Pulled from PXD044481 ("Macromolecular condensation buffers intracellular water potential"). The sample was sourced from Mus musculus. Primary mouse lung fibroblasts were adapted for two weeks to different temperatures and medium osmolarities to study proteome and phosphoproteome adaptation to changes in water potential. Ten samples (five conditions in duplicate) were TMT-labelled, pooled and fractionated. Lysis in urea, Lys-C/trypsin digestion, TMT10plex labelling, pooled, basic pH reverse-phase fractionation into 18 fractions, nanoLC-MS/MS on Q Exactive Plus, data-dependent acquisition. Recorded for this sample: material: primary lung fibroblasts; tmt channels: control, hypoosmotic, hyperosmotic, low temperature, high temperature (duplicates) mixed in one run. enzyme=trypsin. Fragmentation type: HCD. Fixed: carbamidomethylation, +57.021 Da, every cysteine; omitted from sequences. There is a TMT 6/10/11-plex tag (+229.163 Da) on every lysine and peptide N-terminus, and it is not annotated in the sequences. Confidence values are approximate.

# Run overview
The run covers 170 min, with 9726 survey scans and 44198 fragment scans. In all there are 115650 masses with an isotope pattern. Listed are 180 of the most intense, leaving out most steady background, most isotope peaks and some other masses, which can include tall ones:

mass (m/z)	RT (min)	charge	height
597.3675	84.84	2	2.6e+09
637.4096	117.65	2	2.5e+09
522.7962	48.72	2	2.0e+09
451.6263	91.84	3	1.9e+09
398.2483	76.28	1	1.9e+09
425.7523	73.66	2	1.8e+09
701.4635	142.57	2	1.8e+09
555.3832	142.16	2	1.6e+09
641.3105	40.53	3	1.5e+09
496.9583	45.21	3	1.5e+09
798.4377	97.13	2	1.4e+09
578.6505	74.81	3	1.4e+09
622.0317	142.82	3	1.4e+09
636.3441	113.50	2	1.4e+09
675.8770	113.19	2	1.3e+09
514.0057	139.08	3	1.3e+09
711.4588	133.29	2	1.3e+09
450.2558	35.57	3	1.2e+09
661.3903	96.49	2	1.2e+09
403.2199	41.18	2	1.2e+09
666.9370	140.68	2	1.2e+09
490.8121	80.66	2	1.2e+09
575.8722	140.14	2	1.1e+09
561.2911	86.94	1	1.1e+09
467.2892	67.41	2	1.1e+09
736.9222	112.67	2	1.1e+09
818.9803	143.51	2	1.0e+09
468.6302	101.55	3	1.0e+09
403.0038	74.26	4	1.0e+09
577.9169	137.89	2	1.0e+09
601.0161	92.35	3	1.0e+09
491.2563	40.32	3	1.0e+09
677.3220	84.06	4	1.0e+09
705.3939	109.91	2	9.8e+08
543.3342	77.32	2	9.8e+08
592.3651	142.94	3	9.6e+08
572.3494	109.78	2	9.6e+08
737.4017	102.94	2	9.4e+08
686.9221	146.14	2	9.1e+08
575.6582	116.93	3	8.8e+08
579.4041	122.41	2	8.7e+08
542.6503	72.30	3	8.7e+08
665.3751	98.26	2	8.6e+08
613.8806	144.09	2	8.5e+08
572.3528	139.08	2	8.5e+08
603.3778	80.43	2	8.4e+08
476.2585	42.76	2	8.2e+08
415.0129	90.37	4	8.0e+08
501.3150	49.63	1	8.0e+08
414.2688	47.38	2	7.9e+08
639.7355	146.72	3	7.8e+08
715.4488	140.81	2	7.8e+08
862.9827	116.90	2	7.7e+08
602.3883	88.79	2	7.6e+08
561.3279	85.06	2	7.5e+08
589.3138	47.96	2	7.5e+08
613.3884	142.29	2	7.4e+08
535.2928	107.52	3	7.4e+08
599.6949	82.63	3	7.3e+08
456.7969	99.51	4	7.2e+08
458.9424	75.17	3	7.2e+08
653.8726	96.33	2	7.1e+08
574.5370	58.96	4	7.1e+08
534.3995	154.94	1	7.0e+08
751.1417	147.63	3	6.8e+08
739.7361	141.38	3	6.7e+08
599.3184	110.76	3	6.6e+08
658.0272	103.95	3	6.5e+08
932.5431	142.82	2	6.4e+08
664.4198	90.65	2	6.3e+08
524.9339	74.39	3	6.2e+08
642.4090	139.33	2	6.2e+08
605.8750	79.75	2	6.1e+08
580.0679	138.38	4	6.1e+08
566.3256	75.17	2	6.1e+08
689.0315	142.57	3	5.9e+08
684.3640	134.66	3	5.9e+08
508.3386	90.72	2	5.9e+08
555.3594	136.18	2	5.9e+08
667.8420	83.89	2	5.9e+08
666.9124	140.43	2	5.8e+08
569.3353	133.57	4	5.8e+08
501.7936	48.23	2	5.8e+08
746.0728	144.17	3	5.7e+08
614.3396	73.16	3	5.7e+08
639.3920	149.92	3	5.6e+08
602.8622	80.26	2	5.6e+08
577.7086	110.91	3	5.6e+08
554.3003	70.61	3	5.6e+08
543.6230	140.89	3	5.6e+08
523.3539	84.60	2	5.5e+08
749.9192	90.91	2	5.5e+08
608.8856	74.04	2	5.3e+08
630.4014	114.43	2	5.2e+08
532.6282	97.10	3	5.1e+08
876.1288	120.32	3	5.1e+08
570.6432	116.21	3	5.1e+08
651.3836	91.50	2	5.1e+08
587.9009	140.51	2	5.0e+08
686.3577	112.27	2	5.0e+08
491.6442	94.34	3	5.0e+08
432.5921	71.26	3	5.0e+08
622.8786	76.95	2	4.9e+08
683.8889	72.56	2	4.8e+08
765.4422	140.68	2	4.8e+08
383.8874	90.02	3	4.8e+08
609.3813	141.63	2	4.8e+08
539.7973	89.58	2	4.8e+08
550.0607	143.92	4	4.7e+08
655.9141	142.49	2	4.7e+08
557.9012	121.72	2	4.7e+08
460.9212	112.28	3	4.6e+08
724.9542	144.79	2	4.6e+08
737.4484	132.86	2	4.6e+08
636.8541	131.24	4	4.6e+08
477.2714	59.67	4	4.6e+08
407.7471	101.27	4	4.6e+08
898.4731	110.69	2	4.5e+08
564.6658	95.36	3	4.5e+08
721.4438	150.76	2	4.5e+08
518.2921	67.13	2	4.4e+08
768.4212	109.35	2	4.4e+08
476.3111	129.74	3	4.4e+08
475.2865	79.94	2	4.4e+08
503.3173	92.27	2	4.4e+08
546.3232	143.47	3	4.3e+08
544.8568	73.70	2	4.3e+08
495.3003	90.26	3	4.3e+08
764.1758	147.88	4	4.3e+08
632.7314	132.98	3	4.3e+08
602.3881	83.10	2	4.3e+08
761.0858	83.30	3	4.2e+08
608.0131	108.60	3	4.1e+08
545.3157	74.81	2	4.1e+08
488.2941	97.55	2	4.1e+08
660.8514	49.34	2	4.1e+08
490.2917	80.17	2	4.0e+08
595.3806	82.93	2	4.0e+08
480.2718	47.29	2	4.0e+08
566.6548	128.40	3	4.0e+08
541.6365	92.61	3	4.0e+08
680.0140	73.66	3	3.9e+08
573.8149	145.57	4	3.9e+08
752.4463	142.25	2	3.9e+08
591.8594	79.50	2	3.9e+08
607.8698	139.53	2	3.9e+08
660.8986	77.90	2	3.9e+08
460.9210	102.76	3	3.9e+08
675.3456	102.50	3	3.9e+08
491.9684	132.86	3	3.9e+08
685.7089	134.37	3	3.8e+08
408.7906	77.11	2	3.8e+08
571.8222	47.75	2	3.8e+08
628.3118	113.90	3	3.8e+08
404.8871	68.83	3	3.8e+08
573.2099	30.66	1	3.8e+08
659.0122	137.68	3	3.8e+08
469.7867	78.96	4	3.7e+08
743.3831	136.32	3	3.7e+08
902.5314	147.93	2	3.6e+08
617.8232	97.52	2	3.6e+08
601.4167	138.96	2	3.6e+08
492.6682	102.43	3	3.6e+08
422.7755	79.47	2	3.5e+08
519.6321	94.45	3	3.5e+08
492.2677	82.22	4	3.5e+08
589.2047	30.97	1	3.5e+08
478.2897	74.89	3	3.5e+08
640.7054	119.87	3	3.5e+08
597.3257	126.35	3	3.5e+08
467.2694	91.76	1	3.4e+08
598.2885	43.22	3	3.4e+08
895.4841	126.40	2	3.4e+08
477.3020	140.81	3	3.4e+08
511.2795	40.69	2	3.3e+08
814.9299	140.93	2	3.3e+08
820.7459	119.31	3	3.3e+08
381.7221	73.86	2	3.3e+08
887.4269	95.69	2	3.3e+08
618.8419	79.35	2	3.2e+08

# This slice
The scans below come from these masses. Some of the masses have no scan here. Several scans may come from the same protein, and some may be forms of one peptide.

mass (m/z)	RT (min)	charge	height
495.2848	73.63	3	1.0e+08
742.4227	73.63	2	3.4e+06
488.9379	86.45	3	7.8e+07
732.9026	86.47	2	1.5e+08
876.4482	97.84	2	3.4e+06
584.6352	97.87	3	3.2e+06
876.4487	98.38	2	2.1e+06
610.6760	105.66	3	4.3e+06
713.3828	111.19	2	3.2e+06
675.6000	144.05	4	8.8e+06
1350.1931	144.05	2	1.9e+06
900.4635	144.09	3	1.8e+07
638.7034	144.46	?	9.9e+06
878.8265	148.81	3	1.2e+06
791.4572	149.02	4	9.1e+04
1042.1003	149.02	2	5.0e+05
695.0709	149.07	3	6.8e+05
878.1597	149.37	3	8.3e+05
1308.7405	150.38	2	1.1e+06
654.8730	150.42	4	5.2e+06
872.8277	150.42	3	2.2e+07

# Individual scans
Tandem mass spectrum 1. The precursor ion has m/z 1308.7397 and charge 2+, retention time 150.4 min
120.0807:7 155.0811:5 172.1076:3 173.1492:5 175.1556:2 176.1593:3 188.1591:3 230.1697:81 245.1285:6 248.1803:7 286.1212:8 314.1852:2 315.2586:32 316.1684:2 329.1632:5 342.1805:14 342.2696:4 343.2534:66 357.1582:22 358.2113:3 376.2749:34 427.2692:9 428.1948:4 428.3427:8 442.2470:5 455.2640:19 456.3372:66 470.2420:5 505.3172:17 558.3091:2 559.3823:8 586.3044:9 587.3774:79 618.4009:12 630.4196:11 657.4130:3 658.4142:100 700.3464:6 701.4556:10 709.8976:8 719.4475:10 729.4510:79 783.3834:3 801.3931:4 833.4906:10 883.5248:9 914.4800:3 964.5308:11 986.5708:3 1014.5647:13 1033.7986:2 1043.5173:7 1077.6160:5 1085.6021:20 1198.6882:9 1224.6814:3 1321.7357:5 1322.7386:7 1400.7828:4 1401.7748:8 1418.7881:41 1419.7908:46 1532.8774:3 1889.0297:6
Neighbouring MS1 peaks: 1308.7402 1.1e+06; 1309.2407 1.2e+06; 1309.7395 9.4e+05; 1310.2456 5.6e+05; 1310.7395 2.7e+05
Annotated peaks: imm F (120.0807) | int(PG) (155.0811) | intact tag (230.1697) | int(PF) (245.1285) | int(PGM) (286.1212) | a1+ (315.2586) | int(LMA) (316.1684) | int(PPF) (342.1805) | b1+ (343.2534) | int(APGM) (357.1582) | int(PFI) (358.2113) | y1+ (376.2749) | a2+ (428.3427) | int(IPPF) (455.2640) | b2+ (456.3372) | int(PGMAI) (470.2420) | y2+ (505.3172) | a3+ (559.3823) | int(PPFIM) (586.3044) | b3+ (587.3774) | y3+ (618.4009) | a4+ (630.4196) | b4+ (658.4142) | int(PPFIMN) (700.3464) | a5+ (701.4556) | y10++ (709.8976) | y4+ (719.4475) | b5+ (729.4510) | y5+ (833.4906) | b7+ (883.5248) | y6+ (964.5308) | a8+ (986.5708) | b8+ (1014.5647) | y7+ (1077.6160) | b9+ (1085.6021) | b10+ (1198.6882) | y8+ (1224.6814) | y9+ (1321.7357) | y9+ M+1 (1322.7386) | y10-H2O+ (1400.7828) | y10+ (1418.7881) | y10+ M+1 (1419.7908)
Possible peptides:
- ILMAAPGMAIPPFIMNTLEK - confident, 99%
From: Sideroflexin-1 (Sfxn1, Q99JR1)

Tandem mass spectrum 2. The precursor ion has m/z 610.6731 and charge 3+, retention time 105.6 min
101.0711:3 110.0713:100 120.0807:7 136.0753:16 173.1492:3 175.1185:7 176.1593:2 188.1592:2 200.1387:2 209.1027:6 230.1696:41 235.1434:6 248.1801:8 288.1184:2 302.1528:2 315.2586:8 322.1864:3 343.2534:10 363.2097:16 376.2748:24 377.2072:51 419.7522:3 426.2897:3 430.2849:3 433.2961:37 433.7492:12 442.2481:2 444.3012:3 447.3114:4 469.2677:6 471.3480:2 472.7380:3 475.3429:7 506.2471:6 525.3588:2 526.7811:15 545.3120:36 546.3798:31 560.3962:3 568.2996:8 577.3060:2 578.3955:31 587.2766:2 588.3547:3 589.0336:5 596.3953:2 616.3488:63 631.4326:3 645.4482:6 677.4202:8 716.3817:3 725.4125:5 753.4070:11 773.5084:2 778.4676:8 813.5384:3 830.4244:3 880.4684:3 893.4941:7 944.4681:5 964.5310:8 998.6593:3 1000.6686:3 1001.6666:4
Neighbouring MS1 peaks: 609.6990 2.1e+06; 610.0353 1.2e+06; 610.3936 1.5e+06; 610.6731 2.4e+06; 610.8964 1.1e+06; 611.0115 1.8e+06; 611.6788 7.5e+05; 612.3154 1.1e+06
Annotated peaks: imm H (110.0713) | int(AH) (209.1027) | intact tag (230.1696) | int(ADT) (288.1184) | int(MIG) (302.1528) | a1+ (315.2586) | int(AHL) (322.1864) | b1+ (343.2534) | y1+ (376.2748) | b5++ (377.2072) | b2+ (430.2849) | y2+ (433.2961) | b6++ (433.7492) | b7++ (469.2677) | b8++ (526.7811) | b3+ (545.3120) | y3+ (546.3798) | b9-H2O++ (568.2996) | b9++ (577.3060) | a4+ (588.3547) | b4+ (616.3488) | y4+ (677.4202) | a5+ (725.4125) | b5+ (753.4070) | y5+ (778.4676) | y6+ (893.4941) | y7+ (964.5310)
Possible peptides:
- ISDAHLADTMIGK - fairly confident, 90%
From: Spindlin-1 (Spin1, Q61142)

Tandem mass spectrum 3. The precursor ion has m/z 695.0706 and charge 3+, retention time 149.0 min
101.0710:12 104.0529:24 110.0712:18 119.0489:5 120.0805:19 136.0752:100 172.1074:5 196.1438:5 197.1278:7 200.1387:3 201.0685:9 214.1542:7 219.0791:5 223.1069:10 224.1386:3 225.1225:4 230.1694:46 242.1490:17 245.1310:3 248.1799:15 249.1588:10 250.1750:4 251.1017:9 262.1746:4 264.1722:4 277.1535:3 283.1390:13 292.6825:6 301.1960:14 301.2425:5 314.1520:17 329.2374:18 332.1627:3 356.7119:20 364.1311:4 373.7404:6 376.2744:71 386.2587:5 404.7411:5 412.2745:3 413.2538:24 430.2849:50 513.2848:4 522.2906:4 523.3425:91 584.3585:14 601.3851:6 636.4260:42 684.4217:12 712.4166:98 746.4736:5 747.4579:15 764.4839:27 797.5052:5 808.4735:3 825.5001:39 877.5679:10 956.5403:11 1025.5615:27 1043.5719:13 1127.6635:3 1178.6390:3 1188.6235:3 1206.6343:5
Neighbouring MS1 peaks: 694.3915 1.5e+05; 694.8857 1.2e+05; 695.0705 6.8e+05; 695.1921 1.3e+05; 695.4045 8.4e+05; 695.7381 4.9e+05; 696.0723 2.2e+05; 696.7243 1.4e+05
Annotated peaks: imm Q (101.0710) | imm M (104.0529) | imm F (120.0805) | imm Y (136.0752) | int(MS-H2O) (201.0685) | int(QL-CO) (214.1542) | int(MS) (219.0791) | int(SY-CO) (223.1069) | intact tag (230.1694) | int(QL) (242.1490) | int(LM) (245.1310) | int(YI-CO) (249.1588) | int(SY) (251.1017) | y2++ (262.1746) | int(YI) (277.1535) | int(PGQ) (283.1390) | a1+ (301.2425) | int(LMS-H2O) (314.1520) | b1+ (329.2374) | int(LMS) (332.1627) | y1+ (376.2744) | b2-H2O+ (412.2745) | b2+ (430.2849) | y2+ (523.3425) | b4+ (584.3585) | y3+ (636.4260) | a5+ (684.4217) | b5+ (712.4166) | y4-H2O+ (746.4736) | y4-NH3+ (747.4579) | y4+ (764.4839) | a6+ (797.5052) | b6-NH3+ (808.4735) | b6+ (825.5001) | y5+ (877.5679) | b7+ (956.5403) | b8-H2O+ (1025.5615) | b8+ (1043.5719) | y7+ (1127.6635) | a9+ (1178.6390) | b9-H2O+ (1188.6235) | b9+ (1206.6343)
Possible peptides:
- VTPGQLMSYIQLFK - confident, 99%
From: Sec1 family domain-containing protein 2 (Scfd2, Q8BTY8)

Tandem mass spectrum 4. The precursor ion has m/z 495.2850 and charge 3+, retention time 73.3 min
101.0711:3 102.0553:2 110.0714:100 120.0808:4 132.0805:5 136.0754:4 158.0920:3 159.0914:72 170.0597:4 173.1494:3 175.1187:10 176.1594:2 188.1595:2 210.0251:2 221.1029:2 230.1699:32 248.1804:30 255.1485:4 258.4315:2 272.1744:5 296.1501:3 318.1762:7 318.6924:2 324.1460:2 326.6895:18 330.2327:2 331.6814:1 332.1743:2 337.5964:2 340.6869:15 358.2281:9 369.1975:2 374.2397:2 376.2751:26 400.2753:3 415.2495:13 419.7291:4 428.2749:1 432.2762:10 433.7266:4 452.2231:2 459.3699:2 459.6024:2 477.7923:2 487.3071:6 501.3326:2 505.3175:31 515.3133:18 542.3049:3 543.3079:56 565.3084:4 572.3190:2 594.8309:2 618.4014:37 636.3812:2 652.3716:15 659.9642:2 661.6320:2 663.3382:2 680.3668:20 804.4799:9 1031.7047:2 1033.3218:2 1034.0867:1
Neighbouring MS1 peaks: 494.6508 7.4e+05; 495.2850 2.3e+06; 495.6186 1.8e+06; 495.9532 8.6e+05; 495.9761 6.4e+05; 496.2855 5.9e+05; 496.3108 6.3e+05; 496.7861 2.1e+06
Annotated peaks: imm Q (101.0711) | imm E (102.0553) | imm H (110.0714) | imm W (159.0914) | intact tag (230.1699) | int(HW-CO) (296.1501) | int(HW) (324.1460) | a1+ (330.2327) | b4-H2O++ (331.6814) | b4-NH3++ (332.1743) | b4++ (340.6869) | b1+ (358.2281) | y1+ (376.2751) | b2+ (415.2495) | b5++ (433.7266) | y2-H2O+ (487.3071) | y2+ (505.3175) | a3+ (515.3133) | b3+ (543.3079) | y3+ (618.4014) | a4+ (652.3716) | b4-NH3+ (663.3382) | b4+ (680.3668) | y4+ (804.4799)
Possible peptides:
- QGQHWLEK - confident, 99%
From: Signal peptidase complex catalytic subunit SEC11A (Sec11a, Q9R0P6)

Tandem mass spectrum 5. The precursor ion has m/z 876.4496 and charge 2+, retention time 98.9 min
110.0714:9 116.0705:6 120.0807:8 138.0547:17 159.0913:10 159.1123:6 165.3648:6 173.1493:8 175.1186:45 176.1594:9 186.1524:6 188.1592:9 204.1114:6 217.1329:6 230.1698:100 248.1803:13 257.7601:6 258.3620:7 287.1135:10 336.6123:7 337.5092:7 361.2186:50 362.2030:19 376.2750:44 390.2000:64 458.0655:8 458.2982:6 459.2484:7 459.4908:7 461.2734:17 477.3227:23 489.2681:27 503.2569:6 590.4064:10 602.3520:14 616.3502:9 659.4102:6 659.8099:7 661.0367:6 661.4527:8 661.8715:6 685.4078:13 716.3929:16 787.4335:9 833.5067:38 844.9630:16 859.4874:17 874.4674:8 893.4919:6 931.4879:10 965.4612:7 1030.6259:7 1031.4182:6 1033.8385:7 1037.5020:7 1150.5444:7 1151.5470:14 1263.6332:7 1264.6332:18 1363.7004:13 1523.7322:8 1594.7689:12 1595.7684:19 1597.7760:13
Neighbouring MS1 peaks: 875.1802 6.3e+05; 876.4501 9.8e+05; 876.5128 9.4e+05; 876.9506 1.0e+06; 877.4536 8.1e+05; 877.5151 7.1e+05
Annotated peaks: imm F (120.0807) | y1+ (175.1186) | intact tag (230.1698) | y3+ (361.2186) | a1+ (362.2030) | b1+ (390.2000) | a2+ (461.2734) | b2+ (489.2681) | b3+ (602.3520) | b4+ (716.3929) | b5+ (787.4335) | b6+ (874.4674) | b7+ (931.4879) | y9+ (965.4612) | y11+ (1150.5444) | y12+ (1263.6332)
Possible peptides:
- CVINASGPFTDSVR - confident, 99%
From: Glycerol-3-phosphate dehydrogenase, mitochondrial (Gpd2, Q64521)

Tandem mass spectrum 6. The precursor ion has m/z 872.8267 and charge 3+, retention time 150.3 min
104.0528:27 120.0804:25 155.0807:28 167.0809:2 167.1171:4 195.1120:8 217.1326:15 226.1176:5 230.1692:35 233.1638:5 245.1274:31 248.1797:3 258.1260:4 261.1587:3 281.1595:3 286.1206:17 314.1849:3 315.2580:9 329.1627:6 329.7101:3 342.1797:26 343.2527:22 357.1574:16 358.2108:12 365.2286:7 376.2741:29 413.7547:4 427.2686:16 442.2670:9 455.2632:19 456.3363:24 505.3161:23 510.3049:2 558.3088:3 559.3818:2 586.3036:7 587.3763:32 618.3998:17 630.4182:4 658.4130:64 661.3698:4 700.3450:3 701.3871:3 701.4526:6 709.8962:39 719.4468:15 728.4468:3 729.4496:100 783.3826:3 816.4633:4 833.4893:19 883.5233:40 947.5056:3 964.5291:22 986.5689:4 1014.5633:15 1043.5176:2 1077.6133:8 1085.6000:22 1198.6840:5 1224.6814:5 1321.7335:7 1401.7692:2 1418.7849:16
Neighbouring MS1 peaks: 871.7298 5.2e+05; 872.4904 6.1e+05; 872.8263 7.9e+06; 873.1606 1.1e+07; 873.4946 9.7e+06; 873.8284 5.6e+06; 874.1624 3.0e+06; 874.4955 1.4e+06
The same neutral mass as scan 1, in a different charge state and at about the same time. Recurring here: that scan's y4+, y5+, y6+, y7+, y8+, y9+, y10+ and y10++.
Annotated peaks: imm M (104.0528) | imm F (120.0804) | int(PG) (155.0807) | int(PP-CO) (167.1171) | int(PP) (195.1120) | int(PF-CO) (217.1326) | int(APG) (226.1176) | intact tag (230.1692) | int(FI-CO) (233.1638) | int(PF) (245.1274) | int(FI) (261.1587) | int(PGM) (286.1206) | a1+ (315.2580) | int(PPF) (342.1797) | b1+ (343.2527) | int(APGM) (357.1574) | int(PFI) (358.2108) | y1+ (376.2741) | int(IPPF) (455.2632) | b2+ (456.3363) | y2+ (505.3161) | a3+ (559.3818) | int(PPFIM) (586.3036) | b3+ (587.3763) | y3+ (618.3998) | a4+ (630.4182) | b4+ (658.4130) | y9++ (661.3698) | int(PPFIMN) (700.3450) | y10-NH3++ (701.3871) | a5+ (701.4526) | y10++ (709.8962) | y4+ (719.4468) | b5+ (729.4496) | y5-NH3+ (816.4633) | y5+ (833.4893) | b7+ (883.5233) | y6-NH3+ (947.5056) | y6+ (964.5291) | a8+ (986.5689) | b8+ (1014.5633) | y7+ (1077.6133) | b9+ (1085.6000) | b10+ (1198.6840) | y8+ (1224.6814) | y9+ (1321.7335) | y10-NH3+ (1401.7692) | y10+ (1418.7849)
Possible peptides:
- ILMAAPGMAIPPFIMNTLEK - confident, 99%
From: Sideroflexin-1 (Sfxn1, Q99JR1)

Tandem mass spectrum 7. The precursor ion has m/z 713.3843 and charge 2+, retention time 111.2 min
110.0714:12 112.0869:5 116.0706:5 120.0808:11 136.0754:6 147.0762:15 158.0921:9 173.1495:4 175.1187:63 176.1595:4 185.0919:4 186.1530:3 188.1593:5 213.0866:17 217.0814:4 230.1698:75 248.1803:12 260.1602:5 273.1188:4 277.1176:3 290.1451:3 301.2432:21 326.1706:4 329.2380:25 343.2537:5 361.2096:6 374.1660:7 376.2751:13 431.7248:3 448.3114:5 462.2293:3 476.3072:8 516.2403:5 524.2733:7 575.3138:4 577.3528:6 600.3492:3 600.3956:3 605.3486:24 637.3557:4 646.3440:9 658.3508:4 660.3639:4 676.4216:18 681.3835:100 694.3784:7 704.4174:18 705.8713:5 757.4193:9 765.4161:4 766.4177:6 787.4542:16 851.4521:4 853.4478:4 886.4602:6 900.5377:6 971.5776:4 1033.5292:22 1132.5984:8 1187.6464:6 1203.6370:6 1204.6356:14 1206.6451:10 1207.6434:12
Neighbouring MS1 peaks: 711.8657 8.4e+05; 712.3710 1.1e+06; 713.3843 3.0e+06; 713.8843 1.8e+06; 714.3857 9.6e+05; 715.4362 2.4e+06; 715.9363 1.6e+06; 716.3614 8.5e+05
Annotated peaks: imm R-NH3 (112.0869) | imm F (120.0808) | y1-NH3+ (158.0921) | y1+ (175.1187) | intact tag (230.1698) | y2-NH3+ (273.1188) | y2+ (290.1451) | a1+ (301.2432) | b1+ (329.2380) | y3-NH3+ (374.1660) | a2+ (448.3114) | y4+ (462.2293) | b2+ (476.3072) | y5+ (575.3138) | a3+ (577.3528) | b3+ (605.3486) | y6-CH4SO+ (658.3508) | a4+ (676.4216) | prec-CH4SO++ (681.3835) | b4+ (704.4174) | y7-CH4SO+ (757.4193) | b5-CH4SO+ (787.4542) | b5+ (851.4521) | y8-CH4SO+ (886.4602) | b6-CH4SO+ (900.5377) | b7-CH4SO+ (971.5776) | y9-CH4SO+ (1033.5292) | b9-CH4SO+ (1187.6464)
Possible peptides:
- VFEVM(ox)LATDR - confident, 99%
From: Protein-L-isoaspartate(D-aspartate) O-methyltransferase (Pcmt1, P23506)

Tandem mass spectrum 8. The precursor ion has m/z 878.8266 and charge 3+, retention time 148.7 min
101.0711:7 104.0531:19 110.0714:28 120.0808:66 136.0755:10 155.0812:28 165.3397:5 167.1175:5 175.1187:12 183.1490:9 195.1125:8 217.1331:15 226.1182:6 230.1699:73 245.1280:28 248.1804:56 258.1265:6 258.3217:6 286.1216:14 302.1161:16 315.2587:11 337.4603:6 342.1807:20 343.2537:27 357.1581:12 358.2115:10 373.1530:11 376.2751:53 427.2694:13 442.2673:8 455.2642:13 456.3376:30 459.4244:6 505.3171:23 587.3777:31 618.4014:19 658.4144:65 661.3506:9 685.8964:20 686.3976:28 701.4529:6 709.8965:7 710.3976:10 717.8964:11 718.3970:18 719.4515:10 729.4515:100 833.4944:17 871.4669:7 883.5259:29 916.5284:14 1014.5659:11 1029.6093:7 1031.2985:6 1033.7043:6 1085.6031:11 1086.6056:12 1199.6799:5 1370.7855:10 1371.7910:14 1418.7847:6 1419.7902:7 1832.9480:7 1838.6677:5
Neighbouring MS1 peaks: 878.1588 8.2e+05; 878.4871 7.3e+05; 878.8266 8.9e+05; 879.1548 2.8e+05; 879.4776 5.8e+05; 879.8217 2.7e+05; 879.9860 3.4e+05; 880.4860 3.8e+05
Annotated peaks: imm M (104.0531) | imm F (120.0808) | int(PG) (155.0812) | int(PP-CO) (167.1175) | int(PP) (195.1125) | int(PF-CO) (217.1331) | int(APG) (226.1182) | intact tag (230.1699) | int(PF) (245.1280) | int(PGM) (286.1216) | a1+ (315.2587) | int(PPF) (342.1807) | b1+ (343.2537) | int(APGM) (357.1581) | int(PFI) (358.2115) | y1+ (376.2751) | int(IPPF) (455.2642) | b2+ (456.3376) | y2+ (505.3171) | b3+ (587.3777) | y3+ (618.4014) | b4+ (658.4144) | y10-CH4SO++ (685.8964) | y10-CH4SO++ M+1 (686.3976) | a5+ (701.4529) | y10++ (717.8964) | y10++ M+1 (718.3970) | y4+ (719.4515) | b5+ (729.4515) | y5+ (833.4944) | b7+ (883.5259) | y6-CH4SO+ (916.5284) | b8+ (1014.5659) | y7-CH4SO+ (1029.6093) | b9+ (1085.6031) | b9+ M+1 (1086.6056) | y10-CH4SO+ (1370.7855) | y10-CH4SO+ M+1 (1371.7910)
Possible peptides:
- ILMAAPGMAIPPFIM(ox)NTLEK as its M+2 isotope - leaning, 80%
- ILMAAPGMAIP(ox)PFIMNTLEK as its M+2 isotope - doubtful, 5%
- ILMAAPGMAIPP(ox)FIMNTLEK as its M+2 isotope - doubtful, 5%
Localization is not certain.
From: Sideroflexin-1 (Sfxn1, Q99JR1)

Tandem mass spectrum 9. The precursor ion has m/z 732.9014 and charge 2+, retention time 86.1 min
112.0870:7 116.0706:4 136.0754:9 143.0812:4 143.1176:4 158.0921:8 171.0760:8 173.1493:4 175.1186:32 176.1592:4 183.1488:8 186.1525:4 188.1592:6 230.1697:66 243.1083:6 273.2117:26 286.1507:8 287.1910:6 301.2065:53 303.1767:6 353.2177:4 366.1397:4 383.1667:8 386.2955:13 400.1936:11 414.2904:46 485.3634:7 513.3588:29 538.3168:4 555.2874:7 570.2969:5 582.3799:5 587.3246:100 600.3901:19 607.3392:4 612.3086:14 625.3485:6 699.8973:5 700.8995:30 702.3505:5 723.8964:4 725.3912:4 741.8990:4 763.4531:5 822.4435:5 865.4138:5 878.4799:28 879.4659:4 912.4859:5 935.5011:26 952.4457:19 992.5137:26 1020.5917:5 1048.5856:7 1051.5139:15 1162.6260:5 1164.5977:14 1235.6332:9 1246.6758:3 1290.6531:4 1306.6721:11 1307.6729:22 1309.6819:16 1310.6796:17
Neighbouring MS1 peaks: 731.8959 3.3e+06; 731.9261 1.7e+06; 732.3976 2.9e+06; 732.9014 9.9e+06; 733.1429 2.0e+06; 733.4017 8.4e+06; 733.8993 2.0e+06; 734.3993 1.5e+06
Annotated peaks: imm R-NH3 (112.0870) | imm Y (136.0754) | y1-NH3+ (158.0921) | y1+ (175.1186) | intact tag (230.1697) | int(NQ) (243.1083) | a1+ (273.2117) | y2-NH3+ (286.1507) | b1+ (301.2065) | y2+ (303.1767) | a2+ (386.2955) | y3-NH3+ (400.1936) | b2+ (414.2904) | a3+ (485.3634) | b3+ (513.3588) | y5-NH3+ (570.2969) | b4-H2O+ (582.3799) | y5+ (587.3246) | b4+ (600.3901) | y6+ (702.3505) | prec-H2O++ (723.8964) | b5+ (763.4531) | y7+ (865.4138) | b6+ (878.4799) | b7+ (935.5011) | y8+ (952.4457) | a8+ (1020.5917) | b8+ (1048.5856) | y9+ (1051.5139) | b9+ (1162.6260) | y10+ (1164.5977)
Possible peptides:
- ALVSYDGLNQR - confident, 99%
From: Mammalian ependymin-related protein 1 (Epdr1, Q99M71)

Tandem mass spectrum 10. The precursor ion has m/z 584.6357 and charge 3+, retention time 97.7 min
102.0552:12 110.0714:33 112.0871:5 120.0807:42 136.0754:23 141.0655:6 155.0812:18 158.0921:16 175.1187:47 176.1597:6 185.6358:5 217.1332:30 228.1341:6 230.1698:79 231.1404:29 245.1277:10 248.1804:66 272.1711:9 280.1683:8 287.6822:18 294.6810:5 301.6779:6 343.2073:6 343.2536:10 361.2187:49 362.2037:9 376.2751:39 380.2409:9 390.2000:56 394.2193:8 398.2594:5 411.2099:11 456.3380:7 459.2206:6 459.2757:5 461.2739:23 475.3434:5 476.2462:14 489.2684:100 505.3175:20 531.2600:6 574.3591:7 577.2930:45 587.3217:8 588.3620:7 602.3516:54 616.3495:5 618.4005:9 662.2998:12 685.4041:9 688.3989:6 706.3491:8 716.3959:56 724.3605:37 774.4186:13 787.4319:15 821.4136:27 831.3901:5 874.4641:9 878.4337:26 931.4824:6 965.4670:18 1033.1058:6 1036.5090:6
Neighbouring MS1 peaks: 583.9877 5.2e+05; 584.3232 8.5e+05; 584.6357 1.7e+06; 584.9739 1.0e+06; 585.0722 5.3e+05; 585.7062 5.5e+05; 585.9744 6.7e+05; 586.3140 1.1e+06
The same neutral mass as scan 5, in a different charge state. Shared peaks include scan 5's b3+, b4+, b5+, b6+, b7+, y1+, y3+ and y9+.
Annotated peaks: imm R-NH3 (112.0871) | imm F (120.0807) | int(GP) (155.0812) | y1-NH3+ (158.0921) | y1+ (175.1187) | int(PF-CO) (217.1332) | int(IN) (228.1341) | intact tag (230.1698) | int(PF) (245.1277) | y3-H2O+ (343.2073) | y3+ (361.2187) | a1+ (362.2037) | b1+ (390.2000) | y7++ (411.2099) | y4-NH3+ (459.2206) | a2+ (461.2739) | y4+ (476.2462) | b2+ (489.2684) | a3+ (574.3591) | y5+ (577.2930) | b3+ (602.3516) | a4+ (688.3989) | y6-H2O+ (706.3491) | b4+ (716.3959) | y6+ (724.3605) | b5+ (787.4319) | y7+ (821.4136) | b6+ (874.4641) | y8+ (878.4337) | b7+ (931.4824) | y9+ (965.4670) | y10+ (1036.5090)
Possible peptides:
- CVINASGPFTDSVR - confident, 99%
From: Glycerol-3-phosphate dehydrogenase, mitochondrial (Gpd2, Q64521)

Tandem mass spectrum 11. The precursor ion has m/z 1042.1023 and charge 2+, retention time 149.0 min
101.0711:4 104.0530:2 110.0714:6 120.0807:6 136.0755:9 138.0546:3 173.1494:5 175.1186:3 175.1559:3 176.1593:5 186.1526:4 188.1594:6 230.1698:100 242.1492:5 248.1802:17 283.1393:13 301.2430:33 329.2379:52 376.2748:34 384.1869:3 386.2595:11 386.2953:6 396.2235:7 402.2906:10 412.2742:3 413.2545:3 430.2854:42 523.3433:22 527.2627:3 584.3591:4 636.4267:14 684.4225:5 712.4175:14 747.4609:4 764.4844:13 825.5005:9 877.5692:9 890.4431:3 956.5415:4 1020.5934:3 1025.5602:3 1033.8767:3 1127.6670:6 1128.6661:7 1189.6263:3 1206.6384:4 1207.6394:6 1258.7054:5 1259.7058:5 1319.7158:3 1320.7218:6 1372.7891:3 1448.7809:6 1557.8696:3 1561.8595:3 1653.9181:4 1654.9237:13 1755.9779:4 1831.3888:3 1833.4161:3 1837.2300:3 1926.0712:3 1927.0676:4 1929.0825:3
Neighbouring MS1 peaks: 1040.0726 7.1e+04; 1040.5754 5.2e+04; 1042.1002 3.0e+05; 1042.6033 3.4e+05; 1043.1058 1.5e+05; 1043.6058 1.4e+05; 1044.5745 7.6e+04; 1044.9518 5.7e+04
The same neutral mass as scan 3, in a different charge state and at about the same time. Recurring here: that scan's b7+, b9+, y1+, y2+, y3+, y4+, y5+ and y7+.
Annotated peaks: imm Q (101.0711) | imm M (104.0530) | imm F (120.0807) | imm Y (136.0755) | intact tag (230.1698) | int(QL) (242.1492) | int(PGQ) (283.1393) | a1+ (301.2430) | b1+ (329.2379) | y1+ (376.2748) | int(TPGQ) (384.1869) | int(PGQL) (396.2235) | a2+ (402.2906) | b2-H2O+ (412.2742) | b2+ (430.2854) | y2+ (523.3433) | int(PGQLM) (527.2627) | b4+ (584.3591) | y3+ (636.4267) | a5+ (684.4225) | b5+ (712.4175) | y4-NH3+ (747.4609) | y4+ (764.4844) | b6+ (825.5005) | y5+ (877.5692) | b7+ (956.5415) | b8-H2O+ (1025.5602) | y7+ (1127.6670) | y7+ M+1 (1128.6661) | b9+ (1206.6384) | b9+ M+1 (1207.6394) | y8+ (1258.7054) | y8+ M+1 (1259.7058) | b10+ (1319.7158) | y12+ (1653.9181)
Possible peptides:
- VTPGQLMSYIQLFK - confident, 99%
From: Sec1 family domain-containing protein 2 (Scfd2, Q8BTY8)

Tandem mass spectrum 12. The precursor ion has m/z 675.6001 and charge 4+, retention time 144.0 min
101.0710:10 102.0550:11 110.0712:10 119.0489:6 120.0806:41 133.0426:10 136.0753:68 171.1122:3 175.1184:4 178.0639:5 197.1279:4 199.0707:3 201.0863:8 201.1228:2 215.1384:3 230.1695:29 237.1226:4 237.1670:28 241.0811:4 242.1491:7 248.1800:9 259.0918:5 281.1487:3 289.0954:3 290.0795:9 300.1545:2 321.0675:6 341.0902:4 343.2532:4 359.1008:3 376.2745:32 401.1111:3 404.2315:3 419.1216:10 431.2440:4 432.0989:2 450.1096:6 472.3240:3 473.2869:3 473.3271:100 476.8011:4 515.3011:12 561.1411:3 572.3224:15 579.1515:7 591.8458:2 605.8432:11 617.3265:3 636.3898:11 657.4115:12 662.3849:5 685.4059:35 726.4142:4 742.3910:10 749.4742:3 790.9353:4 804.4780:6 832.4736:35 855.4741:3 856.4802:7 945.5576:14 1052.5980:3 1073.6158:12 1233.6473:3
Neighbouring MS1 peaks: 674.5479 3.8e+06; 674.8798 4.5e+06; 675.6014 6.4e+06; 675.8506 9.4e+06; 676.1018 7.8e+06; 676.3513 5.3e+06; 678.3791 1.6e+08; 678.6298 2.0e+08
Annotated peaks: imm Q (101.0710) | imm E (102.0550) | imm F (120.0806) | imm C(cam) (133.0426) | imm Y (136.0753) | int(GL) (171.1122) | int(AE) (201.0863) | intact tag (230.1695) | y2++ (237.1670) | int(EE-H2O) (241.0811) | int(LQ) (242.1491) | int(EE) (259.0918) | int(QC) (289.0954) | int(CE) (290.0795) | int(EVA) (300.1545) | int(CC) (321.0675) | b1+ (343.2532) | y1+ (376.2745) | int(CEE-H2O) (401.1111) | int(CEE) (419.1216) | y5-NH3++ (431.2440) | int(CCE-H2O) (432.0989) | int(CCE) (450.1096) | y2+ (473.3271) | b3+ (515.3011) | b4+ (572.3224) | int(CCEE) (579.1515) | y3+ (636.3898) | a5+ (657.4115) | b5+ (685.4059) | y4+ (749.4742) | a6+ (804.4780) | b6+ (832.4736) | b7+ (945.5576) | b8+ (1073.6158) | b9+ (1233.6473)
Possible peptides:
- LGDGLFLQCCEEVAELYPK - confident, 99%
From: Isocitrate dehydrogenase [NAD] subunit, mitochondrial (Idh3b, Q91VA7)

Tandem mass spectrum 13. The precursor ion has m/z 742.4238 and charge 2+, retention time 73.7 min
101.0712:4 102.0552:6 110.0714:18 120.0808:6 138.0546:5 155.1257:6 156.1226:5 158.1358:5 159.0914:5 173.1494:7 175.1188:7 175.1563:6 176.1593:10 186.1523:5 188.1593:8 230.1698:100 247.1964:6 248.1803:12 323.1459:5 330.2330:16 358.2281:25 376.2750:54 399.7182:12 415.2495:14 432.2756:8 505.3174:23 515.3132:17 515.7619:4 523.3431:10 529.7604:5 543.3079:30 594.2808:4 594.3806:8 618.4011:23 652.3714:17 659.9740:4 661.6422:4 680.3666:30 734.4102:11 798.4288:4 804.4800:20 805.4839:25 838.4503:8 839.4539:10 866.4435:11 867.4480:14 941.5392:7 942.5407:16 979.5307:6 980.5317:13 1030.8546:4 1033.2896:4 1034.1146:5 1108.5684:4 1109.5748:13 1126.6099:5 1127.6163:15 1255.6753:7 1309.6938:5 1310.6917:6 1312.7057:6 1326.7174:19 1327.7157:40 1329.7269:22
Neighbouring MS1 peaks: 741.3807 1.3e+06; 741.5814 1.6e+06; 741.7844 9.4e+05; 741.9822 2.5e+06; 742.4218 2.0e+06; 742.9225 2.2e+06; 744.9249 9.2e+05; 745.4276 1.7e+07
The same neutral mass as scan 4, at another charge and at about the same time. Recurring here: that scan's b1+, b2+, b3+, b4+, y1+, y2+, y3+ and y4+.
Annotated peaks: imm Q (101.0712) | imm E (102.0552) | imm H (110.0714) | imm W (159.0914) | intact tag (230.1698) | int(GQH) (323.1459) | a1+ (330.2330) | b1+ (358.2281) | y1+ (376.2750) | b2+ (415.2495) | y2+ (505.3174) | a3+ (515.3132) | b3+ (543.3079) | y3+ (618.4011) | a4+ (652.3714) | b4+ (680.3666) | y4+ (804.4800) | a5+ (838.4503) | b5+ (866.4435) | y5+ (941.5392) | b6+ (979.5307) | b7+ (1108.5684) | y7+ (1126.6099)
Possible peptides:
- QGQHWLEK - confident, 99%
From: Signal peptidase complex catalytic subunit SEC11A (Sec11a, Q9R0P6)

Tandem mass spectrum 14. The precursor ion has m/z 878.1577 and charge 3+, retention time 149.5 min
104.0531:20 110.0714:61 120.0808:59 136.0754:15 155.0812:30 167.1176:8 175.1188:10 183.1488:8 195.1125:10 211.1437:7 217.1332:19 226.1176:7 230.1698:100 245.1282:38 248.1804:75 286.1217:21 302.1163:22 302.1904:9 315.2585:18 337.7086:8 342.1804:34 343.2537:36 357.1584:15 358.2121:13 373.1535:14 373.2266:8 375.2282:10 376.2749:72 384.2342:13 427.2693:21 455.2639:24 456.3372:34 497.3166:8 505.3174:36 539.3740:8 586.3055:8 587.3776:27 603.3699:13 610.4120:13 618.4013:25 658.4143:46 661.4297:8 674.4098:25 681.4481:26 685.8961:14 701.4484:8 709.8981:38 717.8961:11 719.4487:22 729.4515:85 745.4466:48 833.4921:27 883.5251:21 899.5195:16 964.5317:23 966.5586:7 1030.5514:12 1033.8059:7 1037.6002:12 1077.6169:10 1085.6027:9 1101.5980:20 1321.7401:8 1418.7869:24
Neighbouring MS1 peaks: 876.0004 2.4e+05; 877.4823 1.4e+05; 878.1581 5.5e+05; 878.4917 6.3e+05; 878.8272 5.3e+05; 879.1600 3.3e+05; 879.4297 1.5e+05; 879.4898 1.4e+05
Compared with scan 1, the neutral mass is about 15.99 Da heavier. The peaks in common include scan 1's y3+, y4+, y5+, y6+, y7+, y9+, y10+ and y10++. Shifted by that mass: that scan's b3+ to 603.3699, b4+ to 674.4098, b5+ to 745.4466, b7+ to 899.5195, b8+ to 1030.5514.
Annotated peaks: imm M (104.0531) | imm F (120.0808) | int(APG) (226.1176) | intact tag (230.1698) | int(PGM) (286.1217) | a1+ (315.2585) | int(PPF) (342.1804) | b1+ (343.2537) | int(APGM) (357.1584) | int(PFI) (358.2121) | y1+ (376.2749) | int(IPPF) (455.2639) | b2+ (456.3372) | y2+ (505.3174) | b3-CH4SO+ (539.3740) | int(PPFIM) (586.3055) | b3+ (603.3699) | b4-CH4SO+ (610.4120) | y3+ (618.4013) | b4+ (674.4098) | b5-CH4SO+ (681.4481) | y10++ (709.8981) | y4+ (719.4487) | b5+ (745.4466) | y5+ (833.4921) | b7+ (899.5195) | y6+ (964.5317) | b8-CH4SO+ (966.5586) | b8+ (1030.5514) | b9-CH4SO+ (1037.6002) | y7+ (1077.6169) | b9+ (1101.5980) | y9+ (1321.7401) | y10+ (1418.7869)
Possible peptides:
- ILM(ox)AAPGMAIPPFIMNTLEK - fairly confident, 95%
From: Sideroflexin-1 (Sfxn1, Q99JR1)

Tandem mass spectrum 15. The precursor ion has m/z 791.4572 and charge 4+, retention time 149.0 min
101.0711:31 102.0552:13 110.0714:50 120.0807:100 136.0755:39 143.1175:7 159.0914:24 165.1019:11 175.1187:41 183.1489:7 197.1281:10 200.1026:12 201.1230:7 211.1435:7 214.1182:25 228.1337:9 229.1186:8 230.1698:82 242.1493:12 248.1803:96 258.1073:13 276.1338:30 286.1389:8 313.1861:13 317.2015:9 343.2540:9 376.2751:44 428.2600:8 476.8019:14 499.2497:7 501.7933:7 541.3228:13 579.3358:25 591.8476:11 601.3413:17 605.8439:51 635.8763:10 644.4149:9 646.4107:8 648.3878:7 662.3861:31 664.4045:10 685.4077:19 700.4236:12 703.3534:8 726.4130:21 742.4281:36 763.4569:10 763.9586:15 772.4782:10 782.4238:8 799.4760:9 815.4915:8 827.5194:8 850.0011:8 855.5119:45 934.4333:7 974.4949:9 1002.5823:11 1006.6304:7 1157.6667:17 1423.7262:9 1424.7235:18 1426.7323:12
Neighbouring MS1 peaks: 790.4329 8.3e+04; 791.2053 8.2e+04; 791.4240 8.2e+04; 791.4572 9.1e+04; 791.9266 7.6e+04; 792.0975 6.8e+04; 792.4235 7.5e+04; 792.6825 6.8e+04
Annotated peaks: imm Q (101.0711) | imm E (102.0552) | imm F (120.0807) | imm Y (136.0755) | y1+ (175.1187) | int(AGV) (228.1337) | intact tag (230.1698) | y8++ (579.3358) | y9++ (635.8763) | b4+ (685.4077) | y6+ (703.3534) | b5+ (742.4281) | y12++ (763.4569) | y12++ M+1 (763.9586) | a6+ (827.5194) | b6+ (855.5119) | b7+ (1002.5823) | y8+ (1157.6667)
Possible peptides:
- VNLEGIFQAVYTAGVVLPKPVATCR as its M+2 isotope - fairly confident, 90%
From: Glycylpeptide N-tetradecanoyltransferase 2 (Nmt2, O70311)

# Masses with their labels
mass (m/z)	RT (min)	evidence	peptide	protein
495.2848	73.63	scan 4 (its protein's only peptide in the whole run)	QGQHWLEK	Sec11a (rests on one peptide)
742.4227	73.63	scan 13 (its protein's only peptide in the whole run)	QGQHWLEK	Sec11a (rests on one peptide)
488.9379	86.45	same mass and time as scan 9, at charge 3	ALVSYDGLNQR	Epdr1
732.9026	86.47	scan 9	ALVSYDGLNQR	Epdr1
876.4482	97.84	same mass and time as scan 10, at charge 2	CVINASGPFTDSVR	Gpd2
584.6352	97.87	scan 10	CVINASGPFTDSVR	Gpd2
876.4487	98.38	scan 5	CVINASGPFTDSVR	Gpd2
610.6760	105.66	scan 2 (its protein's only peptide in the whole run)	ISDAHLADTMIGK	Spin1 (rests on one peptide)
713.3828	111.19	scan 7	VFEVM(ox)LATDR	Pcmt1
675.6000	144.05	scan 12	LGDGLFLQCCEEVAELYPK	Idh3b
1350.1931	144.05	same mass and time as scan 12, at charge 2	LGDGLFLQCCEEVAELYPK	Idh3b
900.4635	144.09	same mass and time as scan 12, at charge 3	LGDGLFLQCCEEVAELYPK	Idh3b
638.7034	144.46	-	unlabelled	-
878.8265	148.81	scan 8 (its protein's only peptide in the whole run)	ILMAAPGMAIPPFIM(ox)NTLEK as its M+2 isotope (site uncertain)	Sfxn1 (rests on one peptide)
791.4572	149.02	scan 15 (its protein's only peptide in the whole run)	VNLEGIFQAVYTAGVVLPKPVATCR as its M+2 isotope	Nmt2 (rests on one peptide)
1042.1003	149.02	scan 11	VTPGQLMSYIQLFK	Scfd2
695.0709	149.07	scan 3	VTPGQLMSYIQLFK	Scfd2
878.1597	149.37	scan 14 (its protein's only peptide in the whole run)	ILM(ox)AAPGMAIPPFIMNTLEK	Sfxn1 (rests on one peptide)
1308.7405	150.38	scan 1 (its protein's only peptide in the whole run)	ILMAAPGMAIPPFIMNTLEK	Sfxn1 (rests on one peptide)
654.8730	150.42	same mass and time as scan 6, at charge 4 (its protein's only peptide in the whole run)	ILMAAPGMAIPPFIMNTLEK	Sfxn1 (rests on one peptide)
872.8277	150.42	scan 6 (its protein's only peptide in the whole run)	ILMAAPGMAIPPFIMNTLEK	Sfxn1 (rests on one peptide)